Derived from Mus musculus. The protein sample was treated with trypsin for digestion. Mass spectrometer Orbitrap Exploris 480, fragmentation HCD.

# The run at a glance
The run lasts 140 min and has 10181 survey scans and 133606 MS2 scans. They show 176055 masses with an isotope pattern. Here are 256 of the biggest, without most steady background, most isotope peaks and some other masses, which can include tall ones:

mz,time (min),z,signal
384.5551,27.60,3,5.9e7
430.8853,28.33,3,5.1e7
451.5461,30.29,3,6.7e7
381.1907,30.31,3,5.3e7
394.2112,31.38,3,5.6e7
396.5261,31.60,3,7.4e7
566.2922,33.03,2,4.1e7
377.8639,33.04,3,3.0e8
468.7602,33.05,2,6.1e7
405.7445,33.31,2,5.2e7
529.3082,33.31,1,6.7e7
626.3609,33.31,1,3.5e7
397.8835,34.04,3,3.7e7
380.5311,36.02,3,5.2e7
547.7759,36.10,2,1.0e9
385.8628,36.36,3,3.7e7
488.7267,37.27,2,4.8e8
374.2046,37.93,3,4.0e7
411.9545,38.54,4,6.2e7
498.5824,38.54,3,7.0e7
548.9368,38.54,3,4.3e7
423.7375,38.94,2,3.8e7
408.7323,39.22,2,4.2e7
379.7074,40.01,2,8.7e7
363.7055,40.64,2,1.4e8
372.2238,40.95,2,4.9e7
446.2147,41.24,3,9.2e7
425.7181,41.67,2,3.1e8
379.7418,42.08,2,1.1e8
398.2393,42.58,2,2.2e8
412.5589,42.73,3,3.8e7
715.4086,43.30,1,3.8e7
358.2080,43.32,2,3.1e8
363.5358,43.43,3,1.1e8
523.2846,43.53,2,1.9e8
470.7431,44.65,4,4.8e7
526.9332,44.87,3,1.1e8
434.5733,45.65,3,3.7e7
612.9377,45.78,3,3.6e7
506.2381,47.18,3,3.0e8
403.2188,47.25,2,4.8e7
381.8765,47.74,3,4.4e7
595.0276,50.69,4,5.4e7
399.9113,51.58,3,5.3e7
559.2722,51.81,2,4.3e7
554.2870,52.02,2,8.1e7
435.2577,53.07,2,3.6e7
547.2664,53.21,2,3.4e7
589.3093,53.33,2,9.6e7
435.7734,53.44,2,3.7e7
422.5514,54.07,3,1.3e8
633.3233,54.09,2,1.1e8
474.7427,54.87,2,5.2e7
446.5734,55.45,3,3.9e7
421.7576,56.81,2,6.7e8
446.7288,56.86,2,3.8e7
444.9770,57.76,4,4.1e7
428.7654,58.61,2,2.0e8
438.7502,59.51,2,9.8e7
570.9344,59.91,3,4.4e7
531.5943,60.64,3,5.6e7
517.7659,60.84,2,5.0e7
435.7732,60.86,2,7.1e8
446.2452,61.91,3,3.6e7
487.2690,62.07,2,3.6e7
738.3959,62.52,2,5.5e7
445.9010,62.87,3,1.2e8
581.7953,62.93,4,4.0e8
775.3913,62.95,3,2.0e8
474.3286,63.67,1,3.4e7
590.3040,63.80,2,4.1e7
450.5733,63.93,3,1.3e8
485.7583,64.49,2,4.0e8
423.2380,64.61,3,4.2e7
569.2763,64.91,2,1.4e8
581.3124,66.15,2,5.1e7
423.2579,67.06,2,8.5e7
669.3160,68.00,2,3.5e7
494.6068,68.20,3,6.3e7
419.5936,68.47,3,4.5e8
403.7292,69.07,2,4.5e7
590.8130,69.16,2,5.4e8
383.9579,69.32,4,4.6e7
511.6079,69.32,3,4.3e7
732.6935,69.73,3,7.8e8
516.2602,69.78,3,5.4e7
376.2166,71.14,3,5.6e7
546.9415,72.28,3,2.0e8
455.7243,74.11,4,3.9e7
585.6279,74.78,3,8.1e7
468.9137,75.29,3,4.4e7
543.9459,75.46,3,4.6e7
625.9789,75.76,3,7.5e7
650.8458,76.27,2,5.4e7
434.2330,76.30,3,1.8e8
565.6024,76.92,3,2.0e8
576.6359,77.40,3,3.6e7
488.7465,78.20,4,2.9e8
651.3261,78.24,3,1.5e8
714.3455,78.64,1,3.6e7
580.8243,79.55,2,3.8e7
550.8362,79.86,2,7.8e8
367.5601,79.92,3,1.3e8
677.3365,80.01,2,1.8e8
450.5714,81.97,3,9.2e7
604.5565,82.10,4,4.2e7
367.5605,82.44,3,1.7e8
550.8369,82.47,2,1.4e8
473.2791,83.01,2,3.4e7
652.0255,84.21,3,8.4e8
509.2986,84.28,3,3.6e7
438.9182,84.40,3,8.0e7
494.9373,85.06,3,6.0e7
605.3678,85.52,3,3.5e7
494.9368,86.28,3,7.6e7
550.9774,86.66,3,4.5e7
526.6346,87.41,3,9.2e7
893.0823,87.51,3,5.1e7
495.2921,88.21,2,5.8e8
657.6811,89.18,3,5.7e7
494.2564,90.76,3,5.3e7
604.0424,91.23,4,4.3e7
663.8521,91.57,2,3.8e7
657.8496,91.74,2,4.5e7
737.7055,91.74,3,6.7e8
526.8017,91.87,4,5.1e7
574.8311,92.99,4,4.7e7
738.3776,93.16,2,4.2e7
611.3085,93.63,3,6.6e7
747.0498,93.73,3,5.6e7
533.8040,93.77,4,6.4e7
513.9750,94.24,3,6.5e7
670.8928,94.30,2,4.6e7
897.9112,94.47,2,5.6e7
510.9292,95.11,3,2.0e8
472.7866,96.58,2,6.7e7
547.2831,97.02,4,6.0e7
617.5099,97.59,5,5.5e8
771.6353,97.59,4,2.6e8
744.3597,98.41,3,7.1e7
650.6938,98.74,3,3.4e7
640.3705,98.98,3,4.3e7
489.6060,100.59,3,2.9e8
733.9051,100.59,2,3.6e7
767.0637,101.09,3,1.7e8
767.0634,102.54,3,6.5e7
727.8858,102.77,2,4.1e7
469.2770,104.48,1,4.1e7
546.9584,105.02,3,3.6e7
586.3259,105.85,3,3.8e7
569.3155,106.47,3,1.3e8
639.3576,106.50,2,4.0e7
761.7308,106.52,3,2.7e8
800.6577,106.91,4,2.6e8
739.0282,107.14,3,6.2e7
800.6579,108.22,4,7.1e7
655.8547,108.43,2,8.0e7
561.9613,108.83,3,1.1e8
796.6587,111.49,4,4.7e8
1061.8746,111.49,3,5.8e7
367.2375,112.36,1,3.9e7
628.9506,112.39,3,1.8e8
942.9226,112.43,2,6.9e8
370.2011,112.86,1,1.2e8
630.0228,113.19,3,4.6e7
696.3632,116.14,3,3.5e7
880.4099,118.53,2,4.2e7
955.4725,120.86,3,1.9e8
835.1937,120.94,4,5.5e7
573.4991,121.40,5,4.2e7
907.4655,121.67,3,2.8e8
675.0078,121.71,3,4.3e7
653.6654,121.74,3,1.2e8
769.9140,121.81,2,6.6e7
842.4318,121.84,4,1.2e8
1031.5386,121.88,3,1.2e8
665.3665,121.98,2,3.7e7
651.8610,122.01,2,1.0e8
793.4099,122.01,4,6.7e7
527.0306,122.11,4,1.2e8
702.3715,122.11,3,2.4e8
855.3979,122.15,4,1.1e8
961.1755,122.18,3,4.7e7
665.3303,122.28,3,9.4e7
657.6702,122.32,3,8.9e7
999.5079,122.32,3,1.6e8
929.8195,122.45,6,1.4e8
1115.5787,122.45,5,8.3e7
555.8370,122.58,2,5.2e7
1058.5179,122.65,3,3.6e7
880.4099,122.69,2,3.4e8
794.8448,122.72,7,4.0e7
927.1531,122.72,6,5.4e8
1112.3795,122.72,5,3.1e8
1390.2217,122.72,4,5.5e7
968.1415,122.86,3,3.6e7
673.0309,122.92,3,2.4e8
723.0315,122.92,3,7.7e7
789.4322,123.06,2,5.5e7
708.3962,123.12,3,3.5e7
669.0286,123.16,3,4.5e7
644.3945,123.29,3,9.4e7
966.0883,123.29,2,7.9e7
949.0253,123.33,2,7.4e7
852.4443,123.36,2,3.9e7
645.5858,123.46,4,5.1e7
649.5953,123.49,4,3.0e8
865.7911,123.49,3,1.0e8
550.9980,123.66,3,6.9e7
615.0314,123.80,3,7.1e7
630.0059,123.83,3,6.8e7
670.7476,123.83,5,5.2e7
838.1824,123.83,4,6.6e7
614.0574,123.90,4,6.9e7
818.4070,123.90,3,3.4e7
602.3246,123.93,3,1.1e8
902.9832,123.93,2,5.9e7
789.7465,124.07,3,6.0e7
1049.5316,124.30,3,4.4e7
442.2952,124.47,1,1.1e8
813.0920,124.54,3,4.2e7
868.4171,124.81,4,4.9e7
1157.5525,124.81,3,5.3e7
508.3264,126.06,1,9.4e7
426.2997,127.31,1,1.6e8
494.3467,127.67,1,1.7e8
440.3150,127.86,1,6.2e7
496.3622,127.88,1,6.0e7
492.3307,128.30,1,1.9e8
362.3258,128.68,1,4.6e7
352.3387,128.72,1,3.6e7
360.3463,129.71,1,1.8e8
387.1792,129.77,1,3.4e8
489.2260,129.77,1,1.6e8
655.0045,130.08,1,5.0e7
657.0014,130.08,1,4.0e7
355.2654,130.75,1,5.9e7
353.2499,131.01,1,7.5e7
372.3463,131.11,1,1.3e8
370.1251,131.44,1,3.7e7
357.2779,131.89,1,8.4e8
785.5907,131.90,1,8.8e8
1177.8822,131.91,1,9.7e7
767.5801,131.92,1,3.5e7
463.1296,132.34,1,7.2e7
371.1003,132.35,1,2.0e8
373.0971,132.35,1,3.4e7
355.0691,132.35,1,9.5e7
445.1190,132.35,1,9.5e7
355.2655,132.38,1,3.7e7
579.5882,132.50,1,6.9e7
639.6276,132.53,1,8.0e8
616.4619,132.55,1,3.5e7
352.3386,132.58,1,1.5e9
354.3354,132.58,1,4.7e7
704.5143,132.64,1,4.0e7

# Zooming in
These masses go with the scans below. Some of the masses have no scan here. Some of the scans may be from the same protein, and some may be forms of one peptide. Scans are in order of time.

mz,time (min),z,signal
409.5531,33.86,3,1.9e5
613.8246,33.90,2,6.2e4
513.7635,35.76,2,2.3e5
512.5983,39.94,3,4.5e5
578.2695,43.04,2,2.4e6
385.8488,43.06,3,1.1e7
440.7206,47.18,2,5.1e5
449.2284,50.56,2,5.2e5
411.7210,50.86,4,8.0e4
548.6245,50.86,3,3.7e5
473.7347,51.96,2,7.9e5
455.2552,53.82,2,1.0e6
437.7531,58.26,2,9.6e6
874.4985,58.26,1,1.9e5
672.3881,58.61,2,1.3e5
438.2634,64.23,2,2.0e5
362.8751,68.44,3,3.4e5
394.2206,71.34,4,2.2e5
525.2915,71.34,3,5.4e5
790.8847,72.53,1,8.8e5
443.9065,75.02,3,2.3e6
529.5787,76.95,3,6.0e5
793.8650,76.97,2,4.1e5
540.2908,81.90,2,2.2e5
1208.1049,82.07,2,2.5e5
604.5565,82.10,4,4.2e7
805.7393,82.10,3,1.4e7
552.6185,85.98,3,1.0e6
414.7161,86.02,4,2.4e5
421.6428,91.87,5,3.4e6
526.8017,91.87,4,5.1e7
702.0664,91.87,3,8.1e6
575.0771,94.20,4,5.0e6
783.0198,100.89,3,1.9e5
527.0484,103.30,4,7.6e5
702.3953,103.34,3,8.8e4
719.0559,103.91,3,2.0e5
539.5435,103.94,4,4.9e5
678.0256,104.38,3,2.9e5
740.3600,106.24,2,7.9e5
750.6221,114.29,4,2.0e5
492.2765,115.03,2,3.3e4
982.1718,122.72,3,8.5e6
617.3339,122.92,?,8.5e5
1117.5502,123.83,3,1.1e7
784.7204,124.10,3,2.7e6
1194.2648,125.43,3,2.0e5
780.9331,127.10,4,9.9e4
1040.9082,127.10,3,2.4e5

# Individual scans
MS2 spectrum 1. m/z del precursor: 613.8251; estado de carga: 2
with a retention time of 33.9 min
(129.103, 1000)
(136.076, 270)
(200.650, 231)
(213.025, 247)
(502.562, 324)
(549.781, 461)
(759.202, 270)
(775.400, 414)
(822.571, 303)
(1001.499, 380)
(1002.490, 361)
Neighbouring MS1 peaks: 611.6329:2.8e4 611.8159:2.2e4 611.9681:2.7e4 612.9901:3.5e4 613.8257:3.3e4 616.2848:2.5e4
Ion assignments: 129.103 -> y1-H2O; 549.781 -> y10(2+); 775.400 -> y7; 1001.499 -> y9
First choice: KPPEPGM[+15.9949]EVVK (good, 90%)

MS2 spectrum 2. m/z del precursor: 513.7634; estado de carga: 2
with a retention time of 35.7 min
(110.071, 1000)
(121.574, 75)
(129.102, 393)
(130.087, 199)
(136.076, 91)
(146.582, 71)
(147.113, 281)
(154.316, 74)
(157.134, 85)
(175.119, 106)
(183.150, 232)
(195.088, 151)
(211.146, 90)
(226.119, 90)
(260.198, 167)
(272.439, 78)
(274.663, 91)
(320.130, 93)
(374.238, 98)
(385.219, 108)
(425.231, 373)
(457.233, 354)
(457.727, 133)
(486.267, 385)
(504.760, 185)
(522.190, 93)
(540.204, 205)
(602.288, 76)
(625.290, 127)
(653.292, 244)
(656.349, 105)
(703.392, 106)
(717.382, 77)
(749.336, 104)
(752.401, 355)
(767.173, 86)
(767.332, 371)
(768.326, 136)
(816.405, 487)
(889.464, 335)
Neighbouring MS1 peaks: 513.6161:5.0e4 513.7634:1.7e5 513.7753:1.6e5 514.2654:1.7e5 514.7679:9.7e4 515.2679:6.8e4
Ion assignments: 110.071 -> H immonium; 129.102 -> y1-H2O; 130.087 -> y1-NH3; 147.113 -> y1; 195.088 -> b2; 260.198 -> y2; 374.238 -> y3; 504.760 -> prec-H2O(2+); 522.190 -> b5-H2O; 540.204 -> b5; 653.292 -> b6; 703.392 -> y6; 749.336 -> b7-H2O; 767.332 -> b7; 889.464 -> y8
First choice: HGESELNLK (firm, 99%)

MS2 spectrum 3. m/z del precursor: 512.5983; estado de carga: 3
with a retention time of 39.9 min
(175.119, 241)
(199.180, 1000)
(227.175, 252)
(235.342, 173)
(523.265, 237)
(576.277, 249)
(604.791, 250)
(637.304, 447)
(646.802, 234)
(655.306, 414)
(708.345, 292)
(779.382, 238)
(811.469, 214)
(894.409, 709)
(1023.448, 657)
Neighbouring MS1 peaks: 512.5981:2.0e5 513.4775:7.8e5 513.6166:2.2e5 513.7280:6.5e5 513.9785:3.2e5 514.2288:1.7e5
Ion assignments: 175.119 -> y1; 199.180 -> a2; 227.175 -> b2; 523.265 -> y4; 576.277 -> y10(2+); 604.791 -> y11(2+); 637.304 -> y5; 646.802 -> y12-NH3(2+); 655.306 -> y12(2+); 708.345 -> y6; 779.382 -> y7; 894.409 -> y8; 1023.448 -> y9
First choice: LITGKEDAANNYAR (firm, 99%)

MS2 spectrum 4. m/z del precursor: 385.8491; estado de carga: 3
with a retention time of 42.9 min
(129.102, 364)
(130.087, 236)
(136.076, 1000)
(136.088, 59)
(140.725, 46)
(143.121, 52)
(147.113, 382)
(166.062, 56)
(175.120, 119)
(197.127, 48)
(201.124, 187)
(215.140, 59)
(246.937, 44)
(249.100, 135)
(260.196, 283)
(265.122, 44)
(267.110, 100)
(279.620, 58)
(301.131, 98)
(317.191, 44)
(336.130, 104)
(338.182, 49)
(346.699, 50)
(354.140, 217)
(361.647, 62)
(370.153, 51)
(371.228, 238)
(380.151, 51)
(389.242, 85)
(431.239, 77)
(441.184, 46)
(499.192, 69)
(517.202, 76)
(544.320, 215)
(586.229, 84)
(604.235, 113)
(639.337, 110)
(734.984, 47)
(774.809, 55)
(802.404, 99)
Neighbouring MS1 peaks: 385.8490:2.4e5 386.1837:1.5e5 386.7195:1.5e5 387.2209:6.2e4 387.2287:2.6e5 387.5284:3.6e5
Ion assignments: 129.102 -> y1-H2O; 130.087 -> y1-NH3; 136.076 -> Y immonium; 147.113 -> y1; 249.100 -> internal EH-H2O; 260.196 -> y2; 267.110 -> internal EH; 301.131 -> internal HY; 336.130 -> b3-H2O; 354.140 -> b3; 371.228 -> y3-H2O; 389.242 -> y3; 499.192 -> b4-H2O; 517.202 -> b4; 586.229 -> b5-H2O; 604.235 -> b5; 639.337 -> y5; 802.404 -> y6
First choice: SEHYSYELK (firm, 99%)

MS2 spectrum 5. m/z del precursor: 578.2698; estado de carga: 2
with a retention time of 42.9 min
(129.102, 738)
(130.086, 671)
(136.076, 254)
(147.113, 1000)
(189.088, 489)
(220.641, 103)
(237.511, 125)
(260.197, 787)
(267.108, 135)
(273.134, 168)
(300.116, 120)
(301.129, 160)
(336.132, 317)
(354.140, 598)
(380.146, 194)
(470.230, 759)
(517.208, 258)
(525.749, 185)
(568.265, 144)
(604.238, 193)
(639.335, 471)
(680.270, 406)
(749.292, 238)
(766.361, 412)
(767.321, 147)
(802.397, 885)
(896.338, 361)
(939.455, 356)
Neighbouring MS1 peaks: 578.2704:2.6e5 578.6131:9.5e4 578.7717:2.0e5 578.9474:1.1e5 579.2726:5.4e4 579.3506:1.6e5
Same neutral mass as scan 4, in a different charge state and at about the same time. Shared peaks include scan 4's b3, b4, b5, y1, y2, y5 and y6.
Ion assignments: 129.102 -> y1-H2O; 130.086 -> y1-NH3; 136.076 -> Y immonium; 147.113 -> y1; 189.088 -> a2; 260.197 -> y2; 267.108 -> internal EH; 273.134 -> internal HY-CO; 301.129 -> internal HY; 336.132 -> b3-H2O; 354.140 -> b3; 380.146 -> internal SYE; 470.230 -> y7(2+); 517.208 -> b4; 525.749 -> y8-H2O(2+); 604.238 -> b5; 639.335 -> y5; 749.292 -> b6-H2O; 802.397 -> y6; 896.338 -> b7; 939.455 -> y7
First choice: SEHYSYELK (firm, 99%)

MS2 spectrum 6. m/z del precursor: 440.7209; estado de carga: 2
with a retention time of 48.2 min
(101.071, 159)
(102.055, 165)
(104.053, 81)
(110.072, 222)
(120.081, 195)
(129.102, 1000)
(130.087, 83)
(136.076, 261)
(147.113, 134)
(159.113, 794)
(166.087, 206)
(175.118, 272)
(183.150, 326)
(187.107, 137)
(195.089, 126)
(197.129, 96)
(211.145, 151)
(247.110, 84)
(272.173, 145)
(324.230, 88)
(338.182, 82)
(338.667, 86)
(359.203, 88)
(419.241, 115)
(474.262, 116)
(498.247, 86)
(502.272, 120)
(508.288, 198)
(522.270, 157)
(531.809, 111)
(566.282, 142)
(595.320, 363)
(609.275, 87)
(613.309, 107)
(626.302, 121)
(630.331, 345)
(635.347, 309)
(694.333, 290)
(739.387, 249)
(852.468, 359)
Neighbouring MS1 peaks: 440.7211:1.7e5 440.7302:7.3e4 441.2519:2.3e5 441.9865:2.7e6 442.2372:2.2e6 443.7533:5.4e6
Ion assignments: 101.071 -> Q immonium; 104.053 -> M immonium; 120.081 -> F immonium; 159.113 -> a2; 175.118 -> y1; 187.107 -> b2; 272.173 -> y2; 419.241 -> y3; 566.282 -> y4; 609.275 -> b5; 694.333 -> y5
First choice: SVQM[+15.9949]FPR (firm, 99%)

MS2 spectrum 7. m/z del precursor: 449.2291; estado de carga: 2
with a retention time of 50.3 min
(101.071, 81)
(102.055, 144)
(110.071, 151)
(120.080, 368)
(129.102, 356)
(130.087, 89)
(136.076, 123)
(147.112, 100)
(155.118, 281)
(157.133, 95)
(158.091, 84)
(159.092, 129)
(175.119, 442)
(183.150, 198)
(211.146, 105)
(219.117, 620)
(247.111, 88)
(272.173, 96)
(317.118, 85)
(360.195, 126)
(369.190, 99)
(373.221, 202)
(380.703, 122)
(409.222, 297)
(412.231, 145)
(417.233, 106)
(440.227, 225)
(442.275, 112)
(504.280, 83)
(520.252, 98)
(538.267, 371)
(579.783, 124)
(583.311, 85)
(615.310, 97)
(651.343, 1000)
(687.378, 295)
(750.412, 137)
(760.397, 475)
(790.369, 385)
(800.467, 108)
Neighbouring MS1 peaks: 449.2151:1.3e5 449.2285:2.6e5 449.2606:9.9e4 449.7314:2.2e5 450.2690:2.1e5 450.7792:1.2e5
Ion assignments: 102.055 -> E immonium; 136.076 -> Y immonium; 158.091 -> y1-NH3; 175.119 -> y1; 219.117 -> a2; 247.111 -> b2; 360.195 -> b3; 409.222 -> y3; 417.233 -> prec-CH4SO(2+); 440.227 -> prec-H2O(2+); 520.252 -> y4-H2O; 538.267 -> y4; 651.343 -> y5; 750.412 -> y6
First choice: M[+15.9949]VLEYAR (firm, 99%)

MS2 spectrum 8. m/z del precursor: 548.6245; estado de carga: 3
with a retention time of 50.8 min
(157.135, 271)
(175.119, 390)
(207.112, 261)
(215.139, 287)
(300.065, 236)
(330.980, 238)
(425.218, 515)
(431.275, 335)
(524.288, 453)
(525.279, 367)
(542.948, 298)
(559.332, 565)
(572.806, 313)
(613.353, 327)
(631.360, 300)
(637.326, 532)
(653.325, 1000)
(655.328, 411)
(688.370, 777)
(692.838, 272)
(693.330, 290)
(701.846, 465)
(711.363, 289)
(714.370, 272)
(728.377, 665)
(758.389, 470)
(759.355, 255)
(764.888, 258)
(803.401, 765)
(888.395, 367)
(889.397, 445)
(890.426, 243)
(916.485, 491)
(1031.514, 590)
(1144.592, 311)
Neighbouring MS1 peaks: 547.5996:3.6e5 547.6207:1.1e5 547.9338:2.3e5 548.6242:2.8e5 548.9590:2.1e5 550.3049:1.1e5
Ion assignments: 431.275 -> y3; 542.948 -> prec-NH3(3+); 559.332 -> y4; 572.806 -> y9(2+); 613.353 -> b5; 637.326 -> y10(2+); 688.370 -> y5; 692.838 -> y11-H2O(2+); 693.330 -> y11-NH3(2+); 701.846 -> y11(2+); 711.363 -> b6-NH3; 728.377 -> b6; 758.389 -> y12(2+); 803.401 -> y6; 916.485 -> y7; 1031.514 -> y8; 1144.592 -> y9
First choice: KLEELDLDEQQRK (firm, 99%)
Another precursor seems to contribute: KEISEGDEVEVYSR (3+, m/z 547.26): 175.119 -> y1; 425.218 -> y3; 653.325 -> y5; 759.355 -> b7; 888.395 -> b8

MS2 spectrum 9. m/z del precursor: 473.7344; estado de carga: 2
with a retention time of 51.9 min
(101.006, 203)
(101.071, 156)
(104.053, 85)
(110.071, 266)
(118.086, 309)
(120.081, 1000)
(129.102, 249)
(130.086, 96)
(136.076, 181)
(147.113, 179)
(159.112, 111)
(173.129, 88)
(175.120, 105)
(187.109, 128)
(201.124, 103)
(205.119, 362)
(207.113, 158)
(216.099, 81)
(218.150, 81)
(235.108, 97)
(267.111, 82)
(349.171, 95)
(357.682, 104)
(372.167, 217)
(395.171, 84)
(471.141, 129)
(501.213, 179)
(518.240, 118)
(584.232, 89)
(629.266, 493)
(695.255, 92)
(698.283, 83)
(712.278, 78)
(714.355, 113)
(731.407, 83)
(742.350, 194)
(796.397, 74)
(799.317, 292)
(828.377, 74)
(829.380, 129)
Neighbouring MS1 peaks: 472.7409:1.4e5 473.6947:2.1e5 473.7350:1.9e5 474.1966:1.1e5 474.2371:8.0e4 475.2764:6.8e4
Ion assignments: 101.071 -> Q immonium; 110.071 -> H immonium; 118.086 -> y1; 136.076 -> Y immonium; 187.109 -> y2-H2O; 205.119 -> y2; 207.113 -> a2; 235.108 -> b2; 372.167 -> b3; 395.171 -> internal HEQ; 501.213 -> b4; 629.266 -> b5; 714.355 -> a6; 742.350 -> b6; 829.380 -> b7
First choice: AYHEQLSV (firm, 99%)

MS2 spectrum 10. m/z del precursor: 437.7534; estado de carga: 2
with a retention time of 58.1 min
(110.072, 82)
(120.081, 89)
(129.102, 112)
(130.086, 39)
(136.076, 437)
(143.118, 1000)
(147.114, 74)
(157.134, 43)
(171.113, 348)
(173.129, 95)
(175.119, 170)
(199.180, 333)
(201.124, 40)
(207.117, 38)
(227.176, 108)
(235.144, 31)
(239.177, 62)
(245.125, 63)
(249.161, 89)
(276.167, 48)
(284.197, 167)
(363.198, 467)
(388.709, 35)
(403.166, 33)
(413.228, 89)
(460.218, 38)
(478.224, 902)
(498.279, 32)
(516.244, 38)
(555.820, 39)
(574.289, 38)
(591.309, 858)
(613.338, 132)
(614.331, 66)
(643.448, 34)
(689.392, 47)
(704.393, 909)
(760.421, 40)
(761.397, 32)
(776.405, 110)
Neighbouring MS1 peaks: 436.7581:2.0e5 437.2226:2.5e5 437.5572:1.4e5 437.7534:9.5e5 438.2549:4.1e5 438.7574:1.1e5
Ion assignments: 143.118 -> a2; 171.113 -> b2; 175.119 -> y1; 199.180 -> internal IL-CO; 227.176 -> internal IL; 245.125 -> y2-NH3; 284.197 -> b3; 363.198 -> y3; 460.218 -> y4-H2O; 478.224 -> y4; 591.309 -> y5; 704.393 -> y6
First choice: GILIDTSR (firm, 99%)

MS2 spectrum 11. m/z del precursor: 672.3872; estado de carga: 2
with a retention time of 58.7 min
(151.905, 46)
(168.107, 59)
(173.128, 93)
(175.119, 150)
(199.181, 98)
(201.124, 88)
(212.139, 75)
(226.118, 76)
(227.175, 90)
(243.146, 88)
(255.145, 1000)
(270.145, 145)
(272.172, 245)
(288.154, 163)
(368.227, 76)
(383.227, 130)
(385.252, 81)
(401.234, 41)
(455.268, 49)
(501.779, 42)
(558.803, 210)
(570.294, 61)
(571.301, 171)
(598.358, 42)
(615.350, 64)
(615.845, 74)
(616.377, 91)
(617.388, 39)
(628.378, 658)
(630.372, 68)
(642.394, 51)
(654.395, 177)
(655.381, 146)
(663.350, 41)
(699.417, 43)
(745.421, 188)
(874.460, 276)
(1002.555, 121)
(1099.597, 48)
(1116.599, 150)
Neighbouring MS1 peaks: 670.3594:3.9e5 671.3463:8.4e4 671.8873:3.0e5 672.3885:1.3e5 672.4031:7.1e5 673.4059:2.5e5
Ion assignments: 175.119 -> y1; 199.181 -> a2; 227.175 -> b2; 501.779 -> y8(2+); 558.803 -> y9(2+); 598.358 -> b5; 615.350 -> y10(2+); 616.377 -> y5; 745.421 -> y6; 874.460 -> y7; 1002.555 -> y8; 1116.599 -> y9
First choice: ILNKEESLLQR selected as M+1 (good, 90%)

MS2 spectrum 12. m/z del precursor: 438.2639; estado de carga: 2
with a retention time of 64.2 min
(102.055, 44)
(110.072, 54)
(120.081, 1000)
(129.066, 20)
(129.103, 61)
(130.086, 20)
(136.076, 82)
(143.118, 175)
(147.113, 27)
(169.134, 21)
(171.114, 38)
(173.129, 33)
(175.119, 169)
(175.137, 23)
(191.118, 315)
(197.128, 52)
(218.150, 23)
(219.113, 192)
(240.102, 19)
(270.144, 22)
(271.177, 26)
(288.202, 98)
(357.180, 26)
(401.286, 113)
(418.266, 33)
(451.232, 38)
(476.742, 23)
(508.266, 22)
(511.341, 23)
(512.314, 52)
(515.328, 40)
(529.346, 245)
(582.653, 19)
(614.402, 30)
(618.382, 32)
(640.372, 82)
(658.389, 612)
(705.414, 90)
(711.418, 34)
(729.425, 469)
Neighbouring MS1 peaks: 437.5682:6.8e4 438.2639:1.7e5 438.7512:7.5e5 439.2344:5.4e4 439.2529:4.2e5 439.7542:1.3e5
Ion assignments: 129.103 -> y1-H2O; 130.086 -> y1-NH3; 143.118 -> a2; 147.113 -> y1; 171.114 -> b2; 218.150 -> y2; 418.266 -> y4; 618.382 -> y6; 640.372 -> b7-H2O; 658.389 -> b7; 705.414 -> y7; 729.425 -> b8
First choice: GLSSLSLAK (good, 95%)

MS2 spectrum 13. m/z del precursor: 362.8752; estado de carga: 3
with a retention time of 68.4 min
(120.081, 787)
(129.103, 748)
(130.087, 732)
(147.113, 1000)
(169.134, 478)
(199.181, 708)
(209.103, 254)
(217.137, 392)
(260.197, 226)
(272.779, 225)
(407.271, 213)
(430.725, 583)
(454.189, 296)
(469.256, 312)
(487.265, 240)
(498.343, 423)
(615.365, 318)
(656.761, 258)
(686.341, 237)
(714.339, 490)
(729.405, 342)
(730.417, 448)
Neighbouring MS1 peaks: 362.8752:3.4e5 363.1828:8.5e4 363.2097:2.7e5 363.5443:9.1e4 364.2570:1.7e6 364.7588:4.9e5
Ion assignments: 120.081 -> F immonium; 129.103 -> y1-H2O; 130.087 -> y1-NH3; 147.113 -> y1; 199.181 -> a2; 209.103 -> internal HA; 260.197 -> y2; 407.271 -> y3; 430.725 -> y7(2+); 454.189 -> internal MNHA; 469.256 -> internal HAFI; 487.265 -> y8(2+); 615.365 -> y5; 729.405 -> y6
First choice: LLMNHAFIK (firm, 98%)

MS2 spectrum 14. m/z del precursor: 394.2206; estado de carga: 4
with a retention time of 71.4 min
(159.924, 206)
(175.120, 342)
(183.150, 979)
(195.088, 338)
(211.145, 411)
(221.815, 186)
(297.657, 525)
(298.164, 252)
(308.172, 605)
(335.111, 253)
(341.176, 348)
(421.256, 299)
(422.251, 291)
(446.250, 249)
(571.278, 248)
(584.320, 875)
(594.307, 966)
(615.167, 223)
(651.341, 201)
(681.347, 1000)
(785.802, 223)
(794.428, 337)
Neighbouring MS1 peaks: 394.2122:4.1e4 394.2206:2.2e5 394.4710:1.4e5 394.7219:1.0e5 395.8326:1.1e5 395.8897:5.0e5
Ion assignments: 175.120 -> y1; 183.150 -> internal PL-CO; 195.088 -> b2; 211.145 -> internal PL; 297.657 -> y5(2+); 308.172 -> b3; 341.176 -> y6(2+); 421.256 -> b4; 584.320 -> b5; 594.307 -> y5; 681.347 -> y6; 794.428 -> y7
First choice: GHLLYVPLSPGQHR (firm, 99%)

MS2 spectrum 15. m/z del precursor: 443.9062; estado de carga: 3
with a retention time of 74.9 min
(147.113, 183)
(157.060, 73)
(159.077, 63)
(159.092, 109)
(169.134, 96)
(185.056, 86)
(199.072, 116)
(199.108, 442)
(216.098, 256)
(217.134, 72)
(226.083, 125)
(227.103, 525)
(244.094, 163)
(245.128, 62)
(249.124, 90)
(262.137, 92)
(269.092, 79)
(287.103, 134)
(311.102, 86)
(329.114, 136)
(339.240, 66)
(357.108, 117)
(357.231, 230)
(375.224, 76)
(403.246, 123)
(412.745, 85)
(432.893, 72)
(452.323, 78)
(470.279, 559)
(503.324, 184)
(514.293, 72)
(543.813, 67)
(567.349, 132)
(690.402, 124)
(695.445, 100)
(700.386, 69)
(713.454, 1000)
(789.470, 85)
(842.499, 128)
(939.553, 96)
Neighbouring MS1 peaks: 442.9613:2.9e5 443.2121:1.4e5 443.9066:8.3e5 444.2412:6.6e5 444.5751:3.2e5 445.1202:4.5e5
Ion assignments: no assignments
First choice: not identified

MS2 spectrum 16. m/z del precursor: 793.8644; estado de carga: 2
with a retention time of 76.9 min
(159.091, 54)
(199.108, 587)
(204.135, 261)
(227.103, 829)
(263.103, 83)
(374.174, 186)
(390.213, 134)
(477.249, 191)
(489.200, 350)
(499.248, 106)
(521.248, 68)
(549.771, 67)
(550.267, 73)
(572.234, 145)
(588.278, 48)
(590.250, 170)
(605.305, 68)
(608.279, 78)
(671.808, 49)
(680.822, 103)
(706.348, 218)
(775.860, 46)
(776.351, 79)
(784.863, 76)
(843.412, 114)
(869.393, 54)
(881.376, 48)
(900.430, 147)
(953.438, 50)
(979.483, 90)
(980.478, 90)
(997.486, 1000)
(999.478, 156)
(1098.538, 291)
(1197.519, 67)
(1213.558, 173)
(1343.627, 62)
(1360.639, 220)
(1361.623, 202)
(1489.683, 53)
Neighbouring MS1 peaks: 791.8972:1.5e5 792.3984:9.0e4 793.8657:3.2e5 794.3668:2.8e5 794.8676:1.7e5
Ion assignments: 159.091 -> W immonium; 199.108 -> a2; 204.135 -> y2; 227.103 -> b2; 263.103 -> internal FD; 374.174 -> b3; 390.213 -> y3; 477.249 -> y4; 489.200 -> b4; 499.248 -> y9(2+); 521.248 -> internal PGHTQ; 549.771 -> y10(2+); 572.234 -> b5-H2O; 588.278 -> y5-NH3; 590.250 -> b5; 605.305 -> y5; 608.279 -> internal PGHTQS; 671.808 -> y12-H2O(2+); 680.822 -> y12(2+); 706.348 -> y6; 784.863 -> prec-H2O(2+); 843.412 -> y7; 881.376 -> b8; 900.430 -> y8; 979.483 -> y9-H2O; 980.478 -> y9-H2O isotope; 997.486 -> y9; 1098.538 -> y10; 1197.519 -> b11; 1213.558 -> y11; 1360.639 -> y12; 1489.683 -> y13
First choice: PEFDTPGHTQSWGK (firm, 99%)

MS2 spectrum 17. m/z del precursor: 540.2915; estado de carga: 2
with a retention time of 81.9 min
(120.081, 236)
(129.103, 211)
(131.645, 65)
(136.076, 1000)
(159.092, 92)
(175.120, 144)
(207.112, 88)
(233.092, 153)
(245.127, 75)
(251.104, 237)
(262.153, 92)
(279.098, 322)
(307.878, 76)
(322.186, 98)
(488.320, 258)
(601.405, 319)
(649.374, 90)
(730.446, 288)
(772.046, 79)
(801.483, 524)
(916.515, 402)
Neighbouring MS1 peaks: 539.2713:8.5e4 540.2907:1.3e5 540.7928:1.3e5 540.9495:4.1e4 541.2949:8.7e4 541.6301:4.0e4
Ion assignments: 136.076 -> Y immonium; 175.120 -> y1; 245.127 -> y2-NH3; 251.104 -> a2; 262.153 -> y2; 279.098 -> b2; 488.320 -> y4; 601.405 -> y5; 730.446 -> y6; 801.483 -> y7; 916.515 -> y8
First choice: YDAEILLSR (firm, 99%)

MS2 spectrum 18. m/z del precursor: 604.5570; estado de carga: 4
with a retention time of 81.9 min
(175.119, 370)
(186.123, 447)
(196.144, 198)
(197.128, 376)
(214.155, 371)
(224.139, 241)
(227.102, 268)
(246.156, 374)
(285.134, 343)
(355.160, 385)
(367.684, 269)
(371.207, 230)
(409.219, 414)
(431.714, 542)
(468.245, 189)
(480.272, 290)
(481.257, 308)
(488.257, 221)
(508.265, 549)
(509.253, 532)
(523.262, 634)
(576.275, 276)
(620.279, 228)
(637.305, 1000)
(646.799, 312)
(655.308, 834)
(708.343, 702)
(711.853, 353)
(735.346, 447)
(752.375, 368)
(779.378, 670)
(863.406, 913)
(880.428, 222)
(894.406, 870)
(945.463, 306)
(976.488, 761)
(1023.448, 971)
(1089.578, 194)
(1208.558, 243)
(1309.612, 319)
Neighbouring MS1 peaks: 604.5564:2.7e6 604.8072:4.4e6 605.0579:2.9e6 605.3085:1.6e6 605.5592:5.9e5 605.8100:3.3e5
Against scan 3, this peptide measures about 879.43 Da heavier. Recurring here: scan 3's y4, y5, y6, y7, y8, y9, y10(2+) and y12(2+).
Ion assignments: 175.119 -> y1; 186.123 -> internal GK; 214.155 -> a2; 224.139 -> b2-H2O; 227.102 -> internal PE; 246.156 -> y2; 285.134 -> internal FH; 355.160 -> internal PEQ; 367.684 -> b6-H2O(2+); 371.207 -> b3-H2O; 409.219 -> y3; 431.714 -> b7-H2O(2+); 468.245 -> internal PEQL; 488.257 -> b8-H2O(2+); 508.265 -> b4-H2O; 509.253 -> b4-NH3; 523.262 -> y4; 576.275 -> y10(2+); 620.279 -> y5-NH3; 637.305 -> y5; 646.799 -> y12-NH3(2+); 655.308 -> y12(2+); 708.343 -> y6; 711.853 -> y13(2+); 735.346 -> b6-NH3; 752.375 -> b6; 779.378 -> y7; 863.406 -> b7-NH3; 880.428 -> b7; 894.406 -> y8; 945.463 -> y17(2+); 976.488 -> b8-NH3; 1023.448 -> y9; 1089.578 -> b9-NH3; 1208.558 -> y11; 1309.612 -> y12
First choice: QLFHPEQLITGKEDAANNYAR (firm, 99%)

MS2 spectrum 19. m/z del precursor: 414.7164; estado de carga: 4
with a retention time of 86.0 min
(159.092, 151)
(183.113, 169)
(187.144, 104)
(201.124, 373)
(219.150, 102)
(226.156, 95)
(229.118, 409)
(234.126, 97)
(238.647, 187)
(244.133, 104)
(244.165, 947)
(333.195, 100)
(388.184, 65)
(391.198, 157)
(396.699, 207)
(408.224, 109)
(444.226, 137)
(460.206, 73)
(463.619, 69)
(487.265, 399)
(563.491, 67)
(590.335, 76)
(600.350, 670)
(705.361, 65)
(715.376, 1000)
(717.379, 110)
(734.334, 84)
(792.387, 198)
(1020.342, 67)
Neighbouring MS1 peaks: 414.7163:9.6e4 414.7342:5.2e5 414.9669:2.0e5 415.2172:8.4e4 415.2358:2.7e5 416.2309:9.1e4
Ion assignments: 159.092 -> W immonium; 244.133 -> b2; 333.195 -> y2; 388.184 -> y6-NH3(2+); 391.198 -> b3; 396.699 -> y6(2+); 444.226 -> y3-H2O; 487.265 -> b4-NH3; 590.335 -> y4; 705.361 -> y5; 792.387 -> y6
First choice: KDFINFVSDKEWK (firm, 99%)

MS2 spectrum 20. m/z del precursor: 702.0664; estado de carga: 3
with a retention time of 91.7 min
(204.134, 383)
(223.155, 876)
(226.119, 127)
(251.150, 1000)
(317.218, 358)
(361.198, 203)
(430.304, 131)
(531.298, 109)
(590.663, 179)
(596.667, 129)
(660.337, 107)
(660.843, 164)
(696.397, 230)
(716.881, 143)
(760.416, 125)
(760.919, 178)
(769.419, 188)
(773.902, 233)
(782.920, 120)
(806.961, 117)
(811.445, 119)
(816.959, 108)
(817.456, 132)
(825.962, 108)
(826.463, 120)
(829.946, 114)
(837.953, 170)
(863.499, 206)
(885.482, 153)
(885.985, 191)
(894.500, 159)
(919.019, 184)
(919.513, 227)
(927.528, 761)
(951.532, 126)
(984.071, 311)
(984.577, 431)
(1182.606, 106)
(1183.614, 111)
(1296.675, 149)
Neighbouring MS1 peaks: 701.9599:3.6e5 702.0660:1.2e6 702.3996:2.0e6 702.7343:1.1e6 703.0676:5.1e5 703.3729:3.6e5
Ion assignments: 204.134 -> y2; 223.155 -> a2; 251.150 -> b2; 317.218 -> y3; 361.198 -> b3-H2O; 430.304 -> y4; 531.298 -> b9(2+); 660.337 -> b11(2+); 660.843 -> b11(2+) isotope; 696.397 -> prec-NH3(3+); 716.881 -> b12(2+); 773.902 -> b13(2+); 806.961 -> y14(2+); 837.953 -> b14(2+); 863.499 -> y15(2+); 885.482 -> b15-H2O(2+); 885.985 -> b15-NH3(2+); 894.500 -> b15(2+); 919.019 -> y16-NH3(2+); 919.513 -> y16-NH3(2+) isotope; 927.528 -> y16(2+); 984.071 -> y17(2+); 984.577 -> y17(2+) isotope
First choice: HLQLAIRNDEELNKLLGK (firm, 99%)

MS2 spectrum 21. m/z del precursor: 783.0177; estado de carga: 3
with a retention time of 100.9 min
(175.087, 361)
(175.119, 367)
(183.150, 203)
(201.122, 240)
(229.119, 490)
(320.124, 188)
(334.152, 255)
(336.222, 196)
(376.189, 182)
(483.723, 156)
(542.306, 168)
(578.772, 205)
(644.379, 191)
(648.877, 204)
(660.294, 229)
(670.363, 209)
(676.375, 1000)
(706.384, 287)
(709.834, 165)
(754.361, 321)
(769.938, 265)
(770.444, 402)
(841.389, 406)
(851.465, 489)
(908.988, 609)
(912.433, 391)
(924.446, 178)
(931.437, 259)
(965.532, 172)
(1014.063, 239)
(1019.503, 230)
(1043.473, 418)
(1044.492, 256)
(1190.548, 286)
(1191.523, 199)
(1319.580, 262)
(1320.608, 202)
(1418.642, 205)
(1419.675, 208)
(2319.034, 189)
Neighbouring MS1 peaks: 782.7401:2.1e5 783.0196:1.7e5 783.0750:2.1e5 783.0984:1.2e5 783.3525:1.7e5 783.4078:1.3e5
Ion assignments: 175.119 -> y1; 201.122 -> a2; 229.119 -> b2; 376.189 -> internal VEF; 660.294 -> y12(2+); 709.834 -> y13(2+); 754.361 -> y7; 841.389 -> y8; 912.433 -> y9; 1043.473 -> y10; 1190.548 -> y11; 1319.580 -> y12; 1418.642 -> y13
First choice: LDAWDEAQVEFMASHGNEAAR (good, 90%)

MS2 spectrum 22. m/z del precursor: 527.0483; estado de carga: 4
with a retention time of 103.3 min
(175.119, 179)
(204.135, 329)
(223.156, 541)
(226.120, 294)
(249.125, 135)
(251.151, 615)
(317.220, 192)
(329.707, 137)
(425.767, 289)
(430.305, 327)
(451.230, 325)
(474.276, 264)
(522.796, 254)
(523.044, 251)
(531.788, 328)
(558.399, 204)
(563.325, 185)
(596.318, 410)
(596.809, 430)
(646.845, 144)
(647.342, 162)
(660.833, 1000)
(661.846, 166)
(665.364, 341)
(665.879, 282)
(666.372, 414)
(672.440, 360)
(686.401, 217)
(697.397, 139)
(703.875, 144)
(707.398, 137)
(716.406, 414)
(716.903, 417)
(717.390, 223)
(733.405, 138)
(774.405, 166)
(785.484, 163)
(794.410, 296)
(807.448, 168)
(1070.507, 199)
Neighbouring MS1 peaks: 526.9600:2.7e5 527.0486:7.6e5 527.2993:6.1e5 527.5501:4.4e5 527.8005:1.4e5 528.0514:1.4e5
Against scan 20, the neutral mass is about 0.99 Da heavier. The peaks in common include scan 20's b2, y2, y3 and y4. Moved by the same mass, divided by the ion's charge: scan 20's b9(2+) to 531.788, b11(2+) to 660.833, b13(2+) to 774.405, y14(2+) to 807.448.
Ion assignments: 204.135 -> y2; 223.156 -> a2; 251.151 -> b2; 317.220 -> y3; 329.707 -> b6-H2O(2+); 430.305 -> y4; 474.276 -> b8(2+); 522.796 -> prec-NH3(4+); 523.044 -> prec-NH3(4+) isotope; 531.788 -> b9(2+); 558.399 -> y5; 563.325 -> b5; 596.318 -> b10(2+); 660.833 -> b11(2+); 672.440 -> y6; 774.405 -> b13(2+); 807.448 -> y14(2+)
First choice: HLQLAIRN[+0.9840]DEELNKLLGK (good, 95%)

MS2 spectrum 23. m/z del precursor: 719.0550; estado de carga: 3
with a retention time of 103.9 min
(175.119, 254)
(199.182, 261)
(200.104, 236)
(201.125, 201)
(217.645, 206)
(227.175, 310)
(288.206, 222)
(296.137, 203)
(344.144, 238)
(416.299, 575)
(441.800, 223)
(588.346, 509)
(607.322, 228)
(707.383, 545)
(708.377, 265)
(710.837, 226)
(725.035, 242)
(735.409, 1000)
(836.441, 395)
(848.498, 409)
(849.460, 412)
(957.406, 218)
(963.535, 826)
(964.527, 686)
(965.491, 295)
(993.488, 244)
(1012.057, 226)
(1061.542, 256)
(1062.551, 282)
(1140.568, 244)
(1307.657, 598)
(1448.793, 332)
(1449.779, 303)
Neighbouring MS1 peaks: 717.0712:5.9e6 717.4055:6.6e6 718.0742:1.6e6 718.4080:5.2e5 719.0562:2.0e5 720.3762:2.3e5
Ion assignments: 200.104 -> b3; 201.125 -> internal SL; 296.137 -> internal GTH; 416.299 -> y3; 588.346 -> y5; 707.383 -> b8; 735.409 -> y6; 848.498 -> y7; 963.535 -> y8; 1061.542 -> b12-H2O; 1062.551 -> b12-H2O isotope; 1307.657 -> b14
First choice: AGAVGTHLPTSSLDIFGDLRK (good, 90%)

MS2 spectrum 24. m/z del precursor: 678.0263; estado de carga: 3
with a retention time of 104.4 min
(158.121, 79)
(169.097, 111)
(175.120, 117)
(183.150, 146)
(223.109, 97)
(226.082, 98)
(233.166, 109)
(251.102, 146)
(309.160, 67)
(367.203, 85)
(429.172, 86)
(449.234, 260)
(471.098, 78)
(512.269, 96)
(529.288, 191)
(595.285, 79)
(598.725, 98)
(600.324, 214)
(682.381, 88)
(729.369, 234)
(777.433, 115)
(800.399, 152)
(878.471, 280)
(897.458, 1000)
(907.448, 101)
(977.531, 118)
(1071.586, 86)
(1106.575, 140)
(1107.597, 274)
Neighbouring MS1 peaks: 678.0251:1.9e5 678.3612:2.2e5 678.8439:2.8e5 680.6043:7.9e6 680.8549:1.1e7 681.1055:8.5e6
Ion assignments: 169.097 -> internal PA; 175.120 -> y1; 367.203 -> b4-NH3; 429.172 -> internal GQNE; 449.234 -> y8(2+); 512.269 -> y4-NH3; 529.288 -> y4; 600.324 -> y5; 682.381 -> b7; 729.369 -> y6; 800.399 -> y7; 897.458 -> y8; 1107.597 -> y10
First choice: QLAALGQNEPLPAEAPWAR (good, 90%)

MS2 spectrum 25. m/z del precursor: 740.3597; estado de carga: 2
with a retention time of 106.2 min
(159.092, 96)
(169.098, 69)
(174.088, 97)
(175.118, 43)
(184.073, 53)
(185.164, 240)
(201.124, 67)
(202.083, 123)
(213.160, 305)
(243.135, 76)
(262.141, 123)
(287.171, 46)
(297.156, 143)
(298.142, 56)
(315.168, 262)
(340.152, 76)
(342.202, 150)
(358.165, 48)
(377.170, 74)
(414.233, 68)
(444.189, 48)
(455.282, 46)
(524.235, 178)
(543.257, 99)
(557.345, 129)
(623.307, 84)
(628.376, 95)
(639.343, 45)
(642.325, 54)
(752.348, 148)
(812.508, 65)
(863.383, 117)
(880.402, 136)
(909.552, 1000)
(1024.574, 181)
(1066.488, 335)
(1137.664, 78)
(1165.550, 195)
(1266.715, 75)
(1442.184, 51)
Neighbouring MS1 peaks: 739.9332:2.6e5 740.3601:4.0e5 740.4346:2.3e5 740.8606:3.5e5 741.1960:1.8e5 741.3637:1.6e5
Ion assignments: 159.092 -> W immonium; 174.088 -> a2; 184.073 -> b2-H2O; 201.124 -> internal SI; 202.083 -> b2; 262.141 -> y2; 287.171 -> a3; 297.156 -> b3-H2O; 298.142 -> b3-NH3; 315.168 -> b3; 377.170 -> y3; 414.233 -> b4; 444.189 -> internal WQE; 524.235 -> y4; 543.257 -> internal VWQE; 623.307 -> y5; 752.348 -> y6; 863.383 -> y7-NH3; 880.402 -> y7; 1066.488 -> y8; 1165.550 -> y9
First choice: NSIVWQEVFDDK (firm, 99%)
Another precursor seems to contribute: VLELDPALAPVVSR (2+, m/z 739.93): 175.118 -> y1; 213.160 -> b2; 342.202 -> b3; 557.345 -> y5; 628.376 -> y6; 909.552 -> y9; 1137.664 -> y11; 1266.715 -> y12

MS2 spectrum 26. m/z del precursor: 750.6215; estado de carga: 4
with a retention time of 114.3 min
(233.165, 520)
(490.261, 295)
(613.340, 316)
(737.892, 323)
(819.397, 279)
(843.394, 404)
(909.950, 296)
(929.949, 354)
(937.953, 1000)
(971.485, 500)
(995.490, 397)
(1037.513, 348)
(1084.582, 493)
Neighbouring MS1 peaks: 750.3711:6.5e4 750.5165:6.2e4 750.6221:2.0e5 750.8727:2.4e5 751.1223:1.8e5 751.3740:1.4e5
Ion assignments: 233.165 -> a2; 613.340 -> y5; 737.892 -> y12(2+); 843.394 -> y7; 937.953 -> y16(2+); 971.485 -> y8; 1084.582 -> y9
First choice: LFTFQFNNLGNNDINYIKDDTSHIR (good, 90%)

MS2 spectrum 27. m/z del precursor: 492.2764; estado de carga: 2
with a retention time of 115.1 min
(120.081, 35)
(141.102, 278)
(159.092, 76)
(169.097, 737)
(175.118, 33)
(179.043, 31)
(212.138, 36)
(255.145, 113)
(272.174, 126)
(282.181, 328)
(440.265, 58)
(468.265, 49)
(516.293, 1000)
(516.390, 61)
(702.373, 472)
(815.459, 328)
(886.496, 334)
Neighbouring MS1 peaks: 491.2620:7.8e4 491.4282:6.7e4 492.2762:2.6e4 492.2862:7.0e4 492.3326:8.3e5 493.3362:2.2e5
Ion assignments: 120.081 -> F immonium; 141.102 -> a2; 159.092 -> W immonium; 169.097 -> b2; 175.118 -> y1; 255.145 -> y2-NH3; 272.174 -> y2; 282.181 -> b3; 440.265 -> a4; 468.265 -> b4; 516.293 -> y4; 702.373 -> y5; 815.459 -> y6; 886.496 -> y7
First choice: PALWPFPR (firm, 99%)

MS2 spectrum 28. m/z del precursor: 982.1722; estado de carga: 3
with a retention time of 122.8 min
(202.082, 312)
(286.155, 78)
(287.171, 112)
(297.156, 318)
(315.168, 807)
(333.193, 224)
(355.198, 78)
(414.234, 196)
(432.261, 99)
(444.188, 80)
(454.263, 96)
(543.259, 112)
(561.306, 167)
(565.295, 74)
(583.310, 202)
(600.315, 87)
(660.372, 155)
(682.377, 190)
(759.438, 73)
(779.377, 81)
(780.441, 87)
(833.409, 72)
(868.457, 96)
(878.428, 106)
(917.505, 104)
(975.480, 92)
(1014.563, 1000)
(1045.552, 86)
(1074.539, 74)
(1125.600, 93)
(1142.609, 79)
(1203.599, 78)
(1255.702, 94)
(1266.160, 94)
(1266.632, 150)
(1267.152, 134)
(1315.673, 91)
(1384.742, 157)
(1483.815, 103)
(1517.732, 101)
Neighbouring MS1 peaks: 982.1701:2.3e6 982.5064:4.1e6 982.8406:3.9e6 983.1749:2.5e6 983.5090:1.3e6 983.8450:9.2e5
Compared with scan 25, the neutral mass is about 1464.79 Da heavier. Recurring here: that scan's b2, b3 and b4.
Ion assignments: 202.082 -> b2; 286.155 -> internal VW; 287.171 -> a3; 297.156 -> b3-H2O; 315.168 -> b3; 333.193 -> y2; 355.198 -> internal PGTV; 414.234 -> b4; 432.261 -> y3; 444.188 -> internal WQE; 454.263 -> internal PGTVV; 543.259 -> internal VWQE; 561.306 -> y4; 583.310 -> internal PGTVVE; 600.315 -> b5; 660.372 -> y5; 759.438 -> y6; 917.505 -> y8; 1014.563 -> y9; 1125.600 -> y10-NH3; 1142.609 -> y10; 1255.702 -> y11; 1266.160 -> y21(2+); 1315.673 -> y22(2+); 1384.742 -> y12; 1483.815 -> y13
First choice: NSIVWQEVFDDKVELQPGTVVEVWK (firm, 99%)

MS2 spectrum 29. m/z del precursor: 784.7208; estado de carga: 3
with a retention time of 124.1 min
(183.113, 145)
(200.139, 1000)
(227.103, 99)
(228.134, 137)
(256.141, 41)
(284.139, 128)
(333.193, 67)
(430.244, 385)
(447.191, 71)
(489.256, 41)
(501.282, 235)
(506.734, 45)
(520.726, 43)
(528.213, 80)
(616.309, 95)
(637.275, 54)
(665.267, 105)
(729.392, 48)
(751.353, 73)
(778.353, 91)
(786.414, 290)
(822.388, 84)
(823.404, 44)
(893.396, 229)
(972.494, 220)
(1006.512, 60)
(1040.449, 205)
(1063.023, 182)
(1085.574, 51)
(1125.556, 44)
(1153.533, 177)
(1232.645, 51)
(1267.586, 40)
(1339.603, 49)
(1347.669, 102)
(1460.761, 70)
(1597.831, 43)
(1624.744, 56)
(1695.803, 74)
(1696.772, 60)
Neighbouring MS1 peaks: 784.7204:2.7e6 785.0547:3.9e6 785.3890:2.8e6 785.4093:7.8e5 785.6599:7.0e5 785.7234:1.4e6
Ion assignments: 200.139 -> a2; 227.103 -> internal PE; 228.134 -> b2; 284.139 -> internal PW; 333.193 -> y2; 430.244 -> y3; 501.282 -> y4; 616.309 -> y5; 665.267 -> internal PEWDH; 729.392 -> y6; 778.353 -> internal PEWDHL; 786.414 -> y7; 972.494 -> y8; 1063.023 -> y17(2+); 1085.574 -> y9; 1232.645 -> y10; 1267.586 -> b10; 1347.669 -> y11; 1460.761 -> y12; 1597.831 -> y13; 1695.803 -> y14-NH3
First choice: NIPEWDHLDFIWGLDAPWK (firm, 99%)

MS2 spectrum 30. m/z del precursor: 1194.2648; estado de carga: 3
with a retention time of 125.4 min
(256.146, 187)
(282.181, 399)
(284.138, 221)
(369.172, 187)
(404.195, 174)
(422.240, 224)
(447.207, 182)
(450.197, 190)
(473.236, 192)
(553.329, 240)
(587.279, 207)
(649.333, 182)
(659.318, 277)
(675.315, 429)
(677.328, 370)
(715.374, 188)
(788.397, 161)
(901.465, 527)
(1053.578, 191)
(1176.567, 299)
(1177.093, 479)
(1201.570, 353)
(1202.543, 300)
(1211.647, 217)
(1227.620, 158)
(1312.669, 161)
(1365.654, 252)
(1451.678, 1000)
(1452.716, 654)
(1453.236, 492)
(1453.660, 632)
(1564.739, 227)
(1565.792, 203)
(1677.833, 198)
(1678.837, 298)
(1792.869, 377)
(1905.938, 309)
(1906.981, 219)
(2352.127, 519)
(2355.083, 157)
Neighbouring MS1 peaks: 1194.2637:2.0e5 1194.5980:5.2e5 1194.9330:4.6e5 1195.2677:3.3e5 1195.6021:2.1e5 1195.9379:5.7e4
Ion assignments: 256.146 -> internal PW-CO; 282.181 -> internal PAI; 284.138 -> internal PW; 369.172 -> b4-NH3; 473.236 -> b5; 587.279 -> y4; 649.333 -> a7; 659.318 -> b7-H2O; 675.315 -> internal PWYLD; 677.328 -> b7; 715.374 -> y5; 788.397 -> internal PWYLDL; 901.465 -> y6; 1053.578 -> b11-H2O; 1176.567 -> y18(2+); 1201.570 -> y9; 1211.647 -> b13-H2O; 1451.678 -> y11; 1452.716 -> y24(2+); 1564.739 -> y12; 1677.833 -> y13; 1678.837 -> y13 isotope; 1792.869 -> y14; 1905.938 -> y15; 2352.127 -> y18
First choice: QVTGSGFPAILSAPWYLDLISYGQDWKNYYK (good, 90%)

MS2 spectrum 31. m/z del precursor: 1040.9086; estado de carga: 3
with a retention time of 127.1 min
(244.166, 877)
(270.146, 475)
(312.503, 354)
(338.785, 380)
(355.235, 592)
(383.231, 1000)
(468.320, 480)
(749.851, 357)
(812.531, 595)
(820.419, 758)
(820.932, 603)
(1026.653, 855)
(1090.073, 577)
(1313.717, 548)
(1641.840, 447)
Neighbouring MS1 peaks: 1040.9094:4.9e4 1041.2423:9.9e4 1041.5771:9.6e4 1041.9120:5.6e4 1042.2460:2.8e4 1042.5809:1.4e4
Ion assignments: 244.166 -> y2; 270.146 -> internal PTA; 355.235 -> a4; 383.231 -> b4; 812.531 -> y7; 820.419 -> b15(2+); 1026.653 -> y9
First choice: LPTALWSGGRDWLADINDITILLTQIPK (tentative, 60%)

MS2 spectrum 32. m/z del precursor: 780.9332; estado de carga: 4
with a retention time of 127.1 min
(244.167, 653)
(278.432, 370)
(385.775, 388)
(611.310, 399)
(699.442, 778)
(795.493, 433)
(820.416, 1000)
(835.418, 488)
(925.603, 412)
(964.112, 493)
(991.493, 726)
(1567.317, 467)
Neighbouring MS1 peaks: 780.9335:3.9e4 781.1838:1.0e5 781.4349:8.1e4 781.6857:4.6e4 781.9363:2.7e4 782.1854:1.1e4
Ion assignments: 244.167 -> y2; 699.442 -> y6; 795.493 -> y7-NH3; 820.416 -> b15(2+); 925.603 -> y8; 991.493 -> b18(2+)
First choice: LPTALWSGGRDWLADINDITILLTQIPK (tentative, 60%)

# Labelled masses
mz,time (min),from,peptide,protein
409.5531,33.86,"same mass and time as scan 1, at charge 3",KPPEPGM[+15.9949]EVVK,Pfas
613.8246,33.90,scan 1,KPPEPGM[+15.9949]EVVK,Pfas
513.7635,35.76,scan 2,HGESELNLK,Pfkfb4
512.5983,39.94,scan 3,LITGKEDAANNYAR,Tuba1a (or a close relative)
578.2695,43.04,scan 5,SEHYSYELK,Hexb
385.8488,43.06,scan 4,SEHYSYELK,Hexb
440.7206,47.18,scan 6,SVQM[+15.9949]FPR,Hexb
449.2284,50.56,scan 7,M[+15.9949]VLEYAR,Hexb
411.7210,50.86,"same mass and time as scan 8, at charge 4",KLEELDLDEQQRK,Map2k2
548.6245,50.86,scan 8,KLEELDLDEQQRK,Map2k2
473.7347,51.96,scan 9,AYHEQLSV,Tuba1a (or a close relative)
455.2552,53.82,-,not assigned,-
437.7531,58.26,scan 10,GILIDTSR,Hexb
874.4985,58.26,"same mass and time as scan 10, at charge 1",GILIDTSR,Hexb
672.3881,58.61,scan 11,ILNKEESLLQR selected as M+1,H2-DMb1
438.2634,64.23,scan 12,GLSSLSLAK,Arhgef2
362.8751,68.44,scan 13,LLMNHAFIK,Map2k2
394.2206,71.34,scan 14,GHLLYVPLSPGQHR,Pfas
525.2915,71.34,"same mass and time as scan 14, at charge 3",GHLLYVPLSPGQHR,Pfas
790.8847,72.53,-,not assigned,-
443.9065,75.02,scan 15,not assigned,-
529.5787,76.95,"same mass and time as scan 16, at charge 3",PEFDTPGHTQSWGK,Hexb
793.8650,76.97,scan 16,PEFDTPGHTQSWGK,Hexb
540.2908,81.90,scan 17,YDAEILLSR,Clcc1
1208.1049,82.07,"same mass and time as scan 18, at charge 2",QLFHPEQLITGKEDAANNYAR,Tuba1a (or a close relative)
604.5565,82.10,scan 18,QLFHPEQLITGKEDAANNYAR,Tuba1a (or a close relative)
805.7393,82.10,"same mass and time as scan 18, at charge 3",QLFHPEQLITGKEDAANNYAR,Tuba1a (or a close relative)
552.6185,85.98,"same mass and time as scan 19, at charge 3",KDFINFVSDKEWK,Tmx1
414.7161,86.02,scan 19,KDFINFVSDKEWK,Tmx1
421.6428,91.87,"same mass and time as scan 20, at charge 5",HLQLAIRNDEELNKLLGK,Hist2h2aa1 (or a close relative)
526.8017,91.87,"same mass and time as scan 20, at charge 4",HLQLAIRNDEELNKLLGK,Hist2h2aa1 (or a close relative)
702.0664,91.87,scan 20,HLQLAIRNDEELNKLLGK,Hist2h2aa1 (or a close relative)
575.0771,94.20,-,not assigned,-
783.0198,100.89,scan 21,LDAWDEAQVEFMASHGNEAAR,Adap1
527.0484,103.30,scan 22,HLQLAIRN[+0.9840]DEELNKLLGK,Hist2h2aa1 (or a close relative)
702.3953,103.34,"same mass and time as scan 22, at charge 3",HLQLAIRN[+0.9840]DEELNKLLGK,Hist2h2aa1 (or a close relative)
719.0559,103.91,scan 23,AGAVGTHLPTSSLDIFGDLRK,Sec11c
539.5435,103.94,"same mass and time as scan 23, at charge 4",AGAVGTHLPTSSLDIFGDLRK,Sec11c
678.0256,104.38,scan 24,QLAALGQNEPLPAEAPWAR,Arhgef2
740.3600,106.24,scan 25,NSIVWQEVFDDK,Hexb
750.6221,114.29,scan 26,LFTFQFNNLGNNDINYIKDDTSHIR,Usp15
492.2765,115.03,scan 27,PALWPFPR,Hexb
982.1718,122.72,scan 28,NSIVWQEVFDDKVELQPGTVVEVWK,Hexb
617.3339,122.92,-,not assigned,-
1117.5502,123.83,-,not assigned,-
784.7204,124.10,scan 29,NIPEWDHLDFIWGLDAPWK,Lipa
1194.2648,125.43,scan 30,QVTGSGFPAILSAPWYLDLISYGQDWKNYYK,Hexb
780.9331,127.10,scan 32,LPTALWSGGRDWLADINDITILLTQIPK (uncertain),"Lipa, if the peptide is right"
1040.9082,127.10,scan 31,LPTALWSGGRDWLADINDITILLTQIPK (uncertain),"Lipa, if the peptide is right"

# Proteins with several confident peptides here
- Scans 1 and 14: 2 peptides of Phosphoribosylformylglycinamidine synthase (Pfas, Q5SUR0). These scans cover residues 441-451 and 848-861 of its 1337 residues.
- Scans 3, 9 and 18: 3 peptides of Tubulin alpha-1A chain (Tuba1a, P68369). These scans cover residues 85-105 and 281-288 of its 451 residues. Each could also come from a close relative.
- Scans 4, 5, 6, 7, 10, 16, 25, 27, 28 and 30: 9 peptides of Beta-hexosaminidase subunit beta (Hexb, P20060). These scans cover residues 33-47, 183-190, 252-258, 266-279 and 380-444 of its 536 residues.
- Scans 8 and 13: 2 peptides of Dual specificity mitogen-activated protein kinase kinase 2 (Map2k2, Q63932). These scans cover residues 40-52 and 363-371 of its 401 residues.
- Scans 12 and 24: 2 peptides of Rho guanine nucleotide exchange factor 2 (Arhgef2, Q60875). These scans cover residues 140-148 and 858-876 of its 985 residues.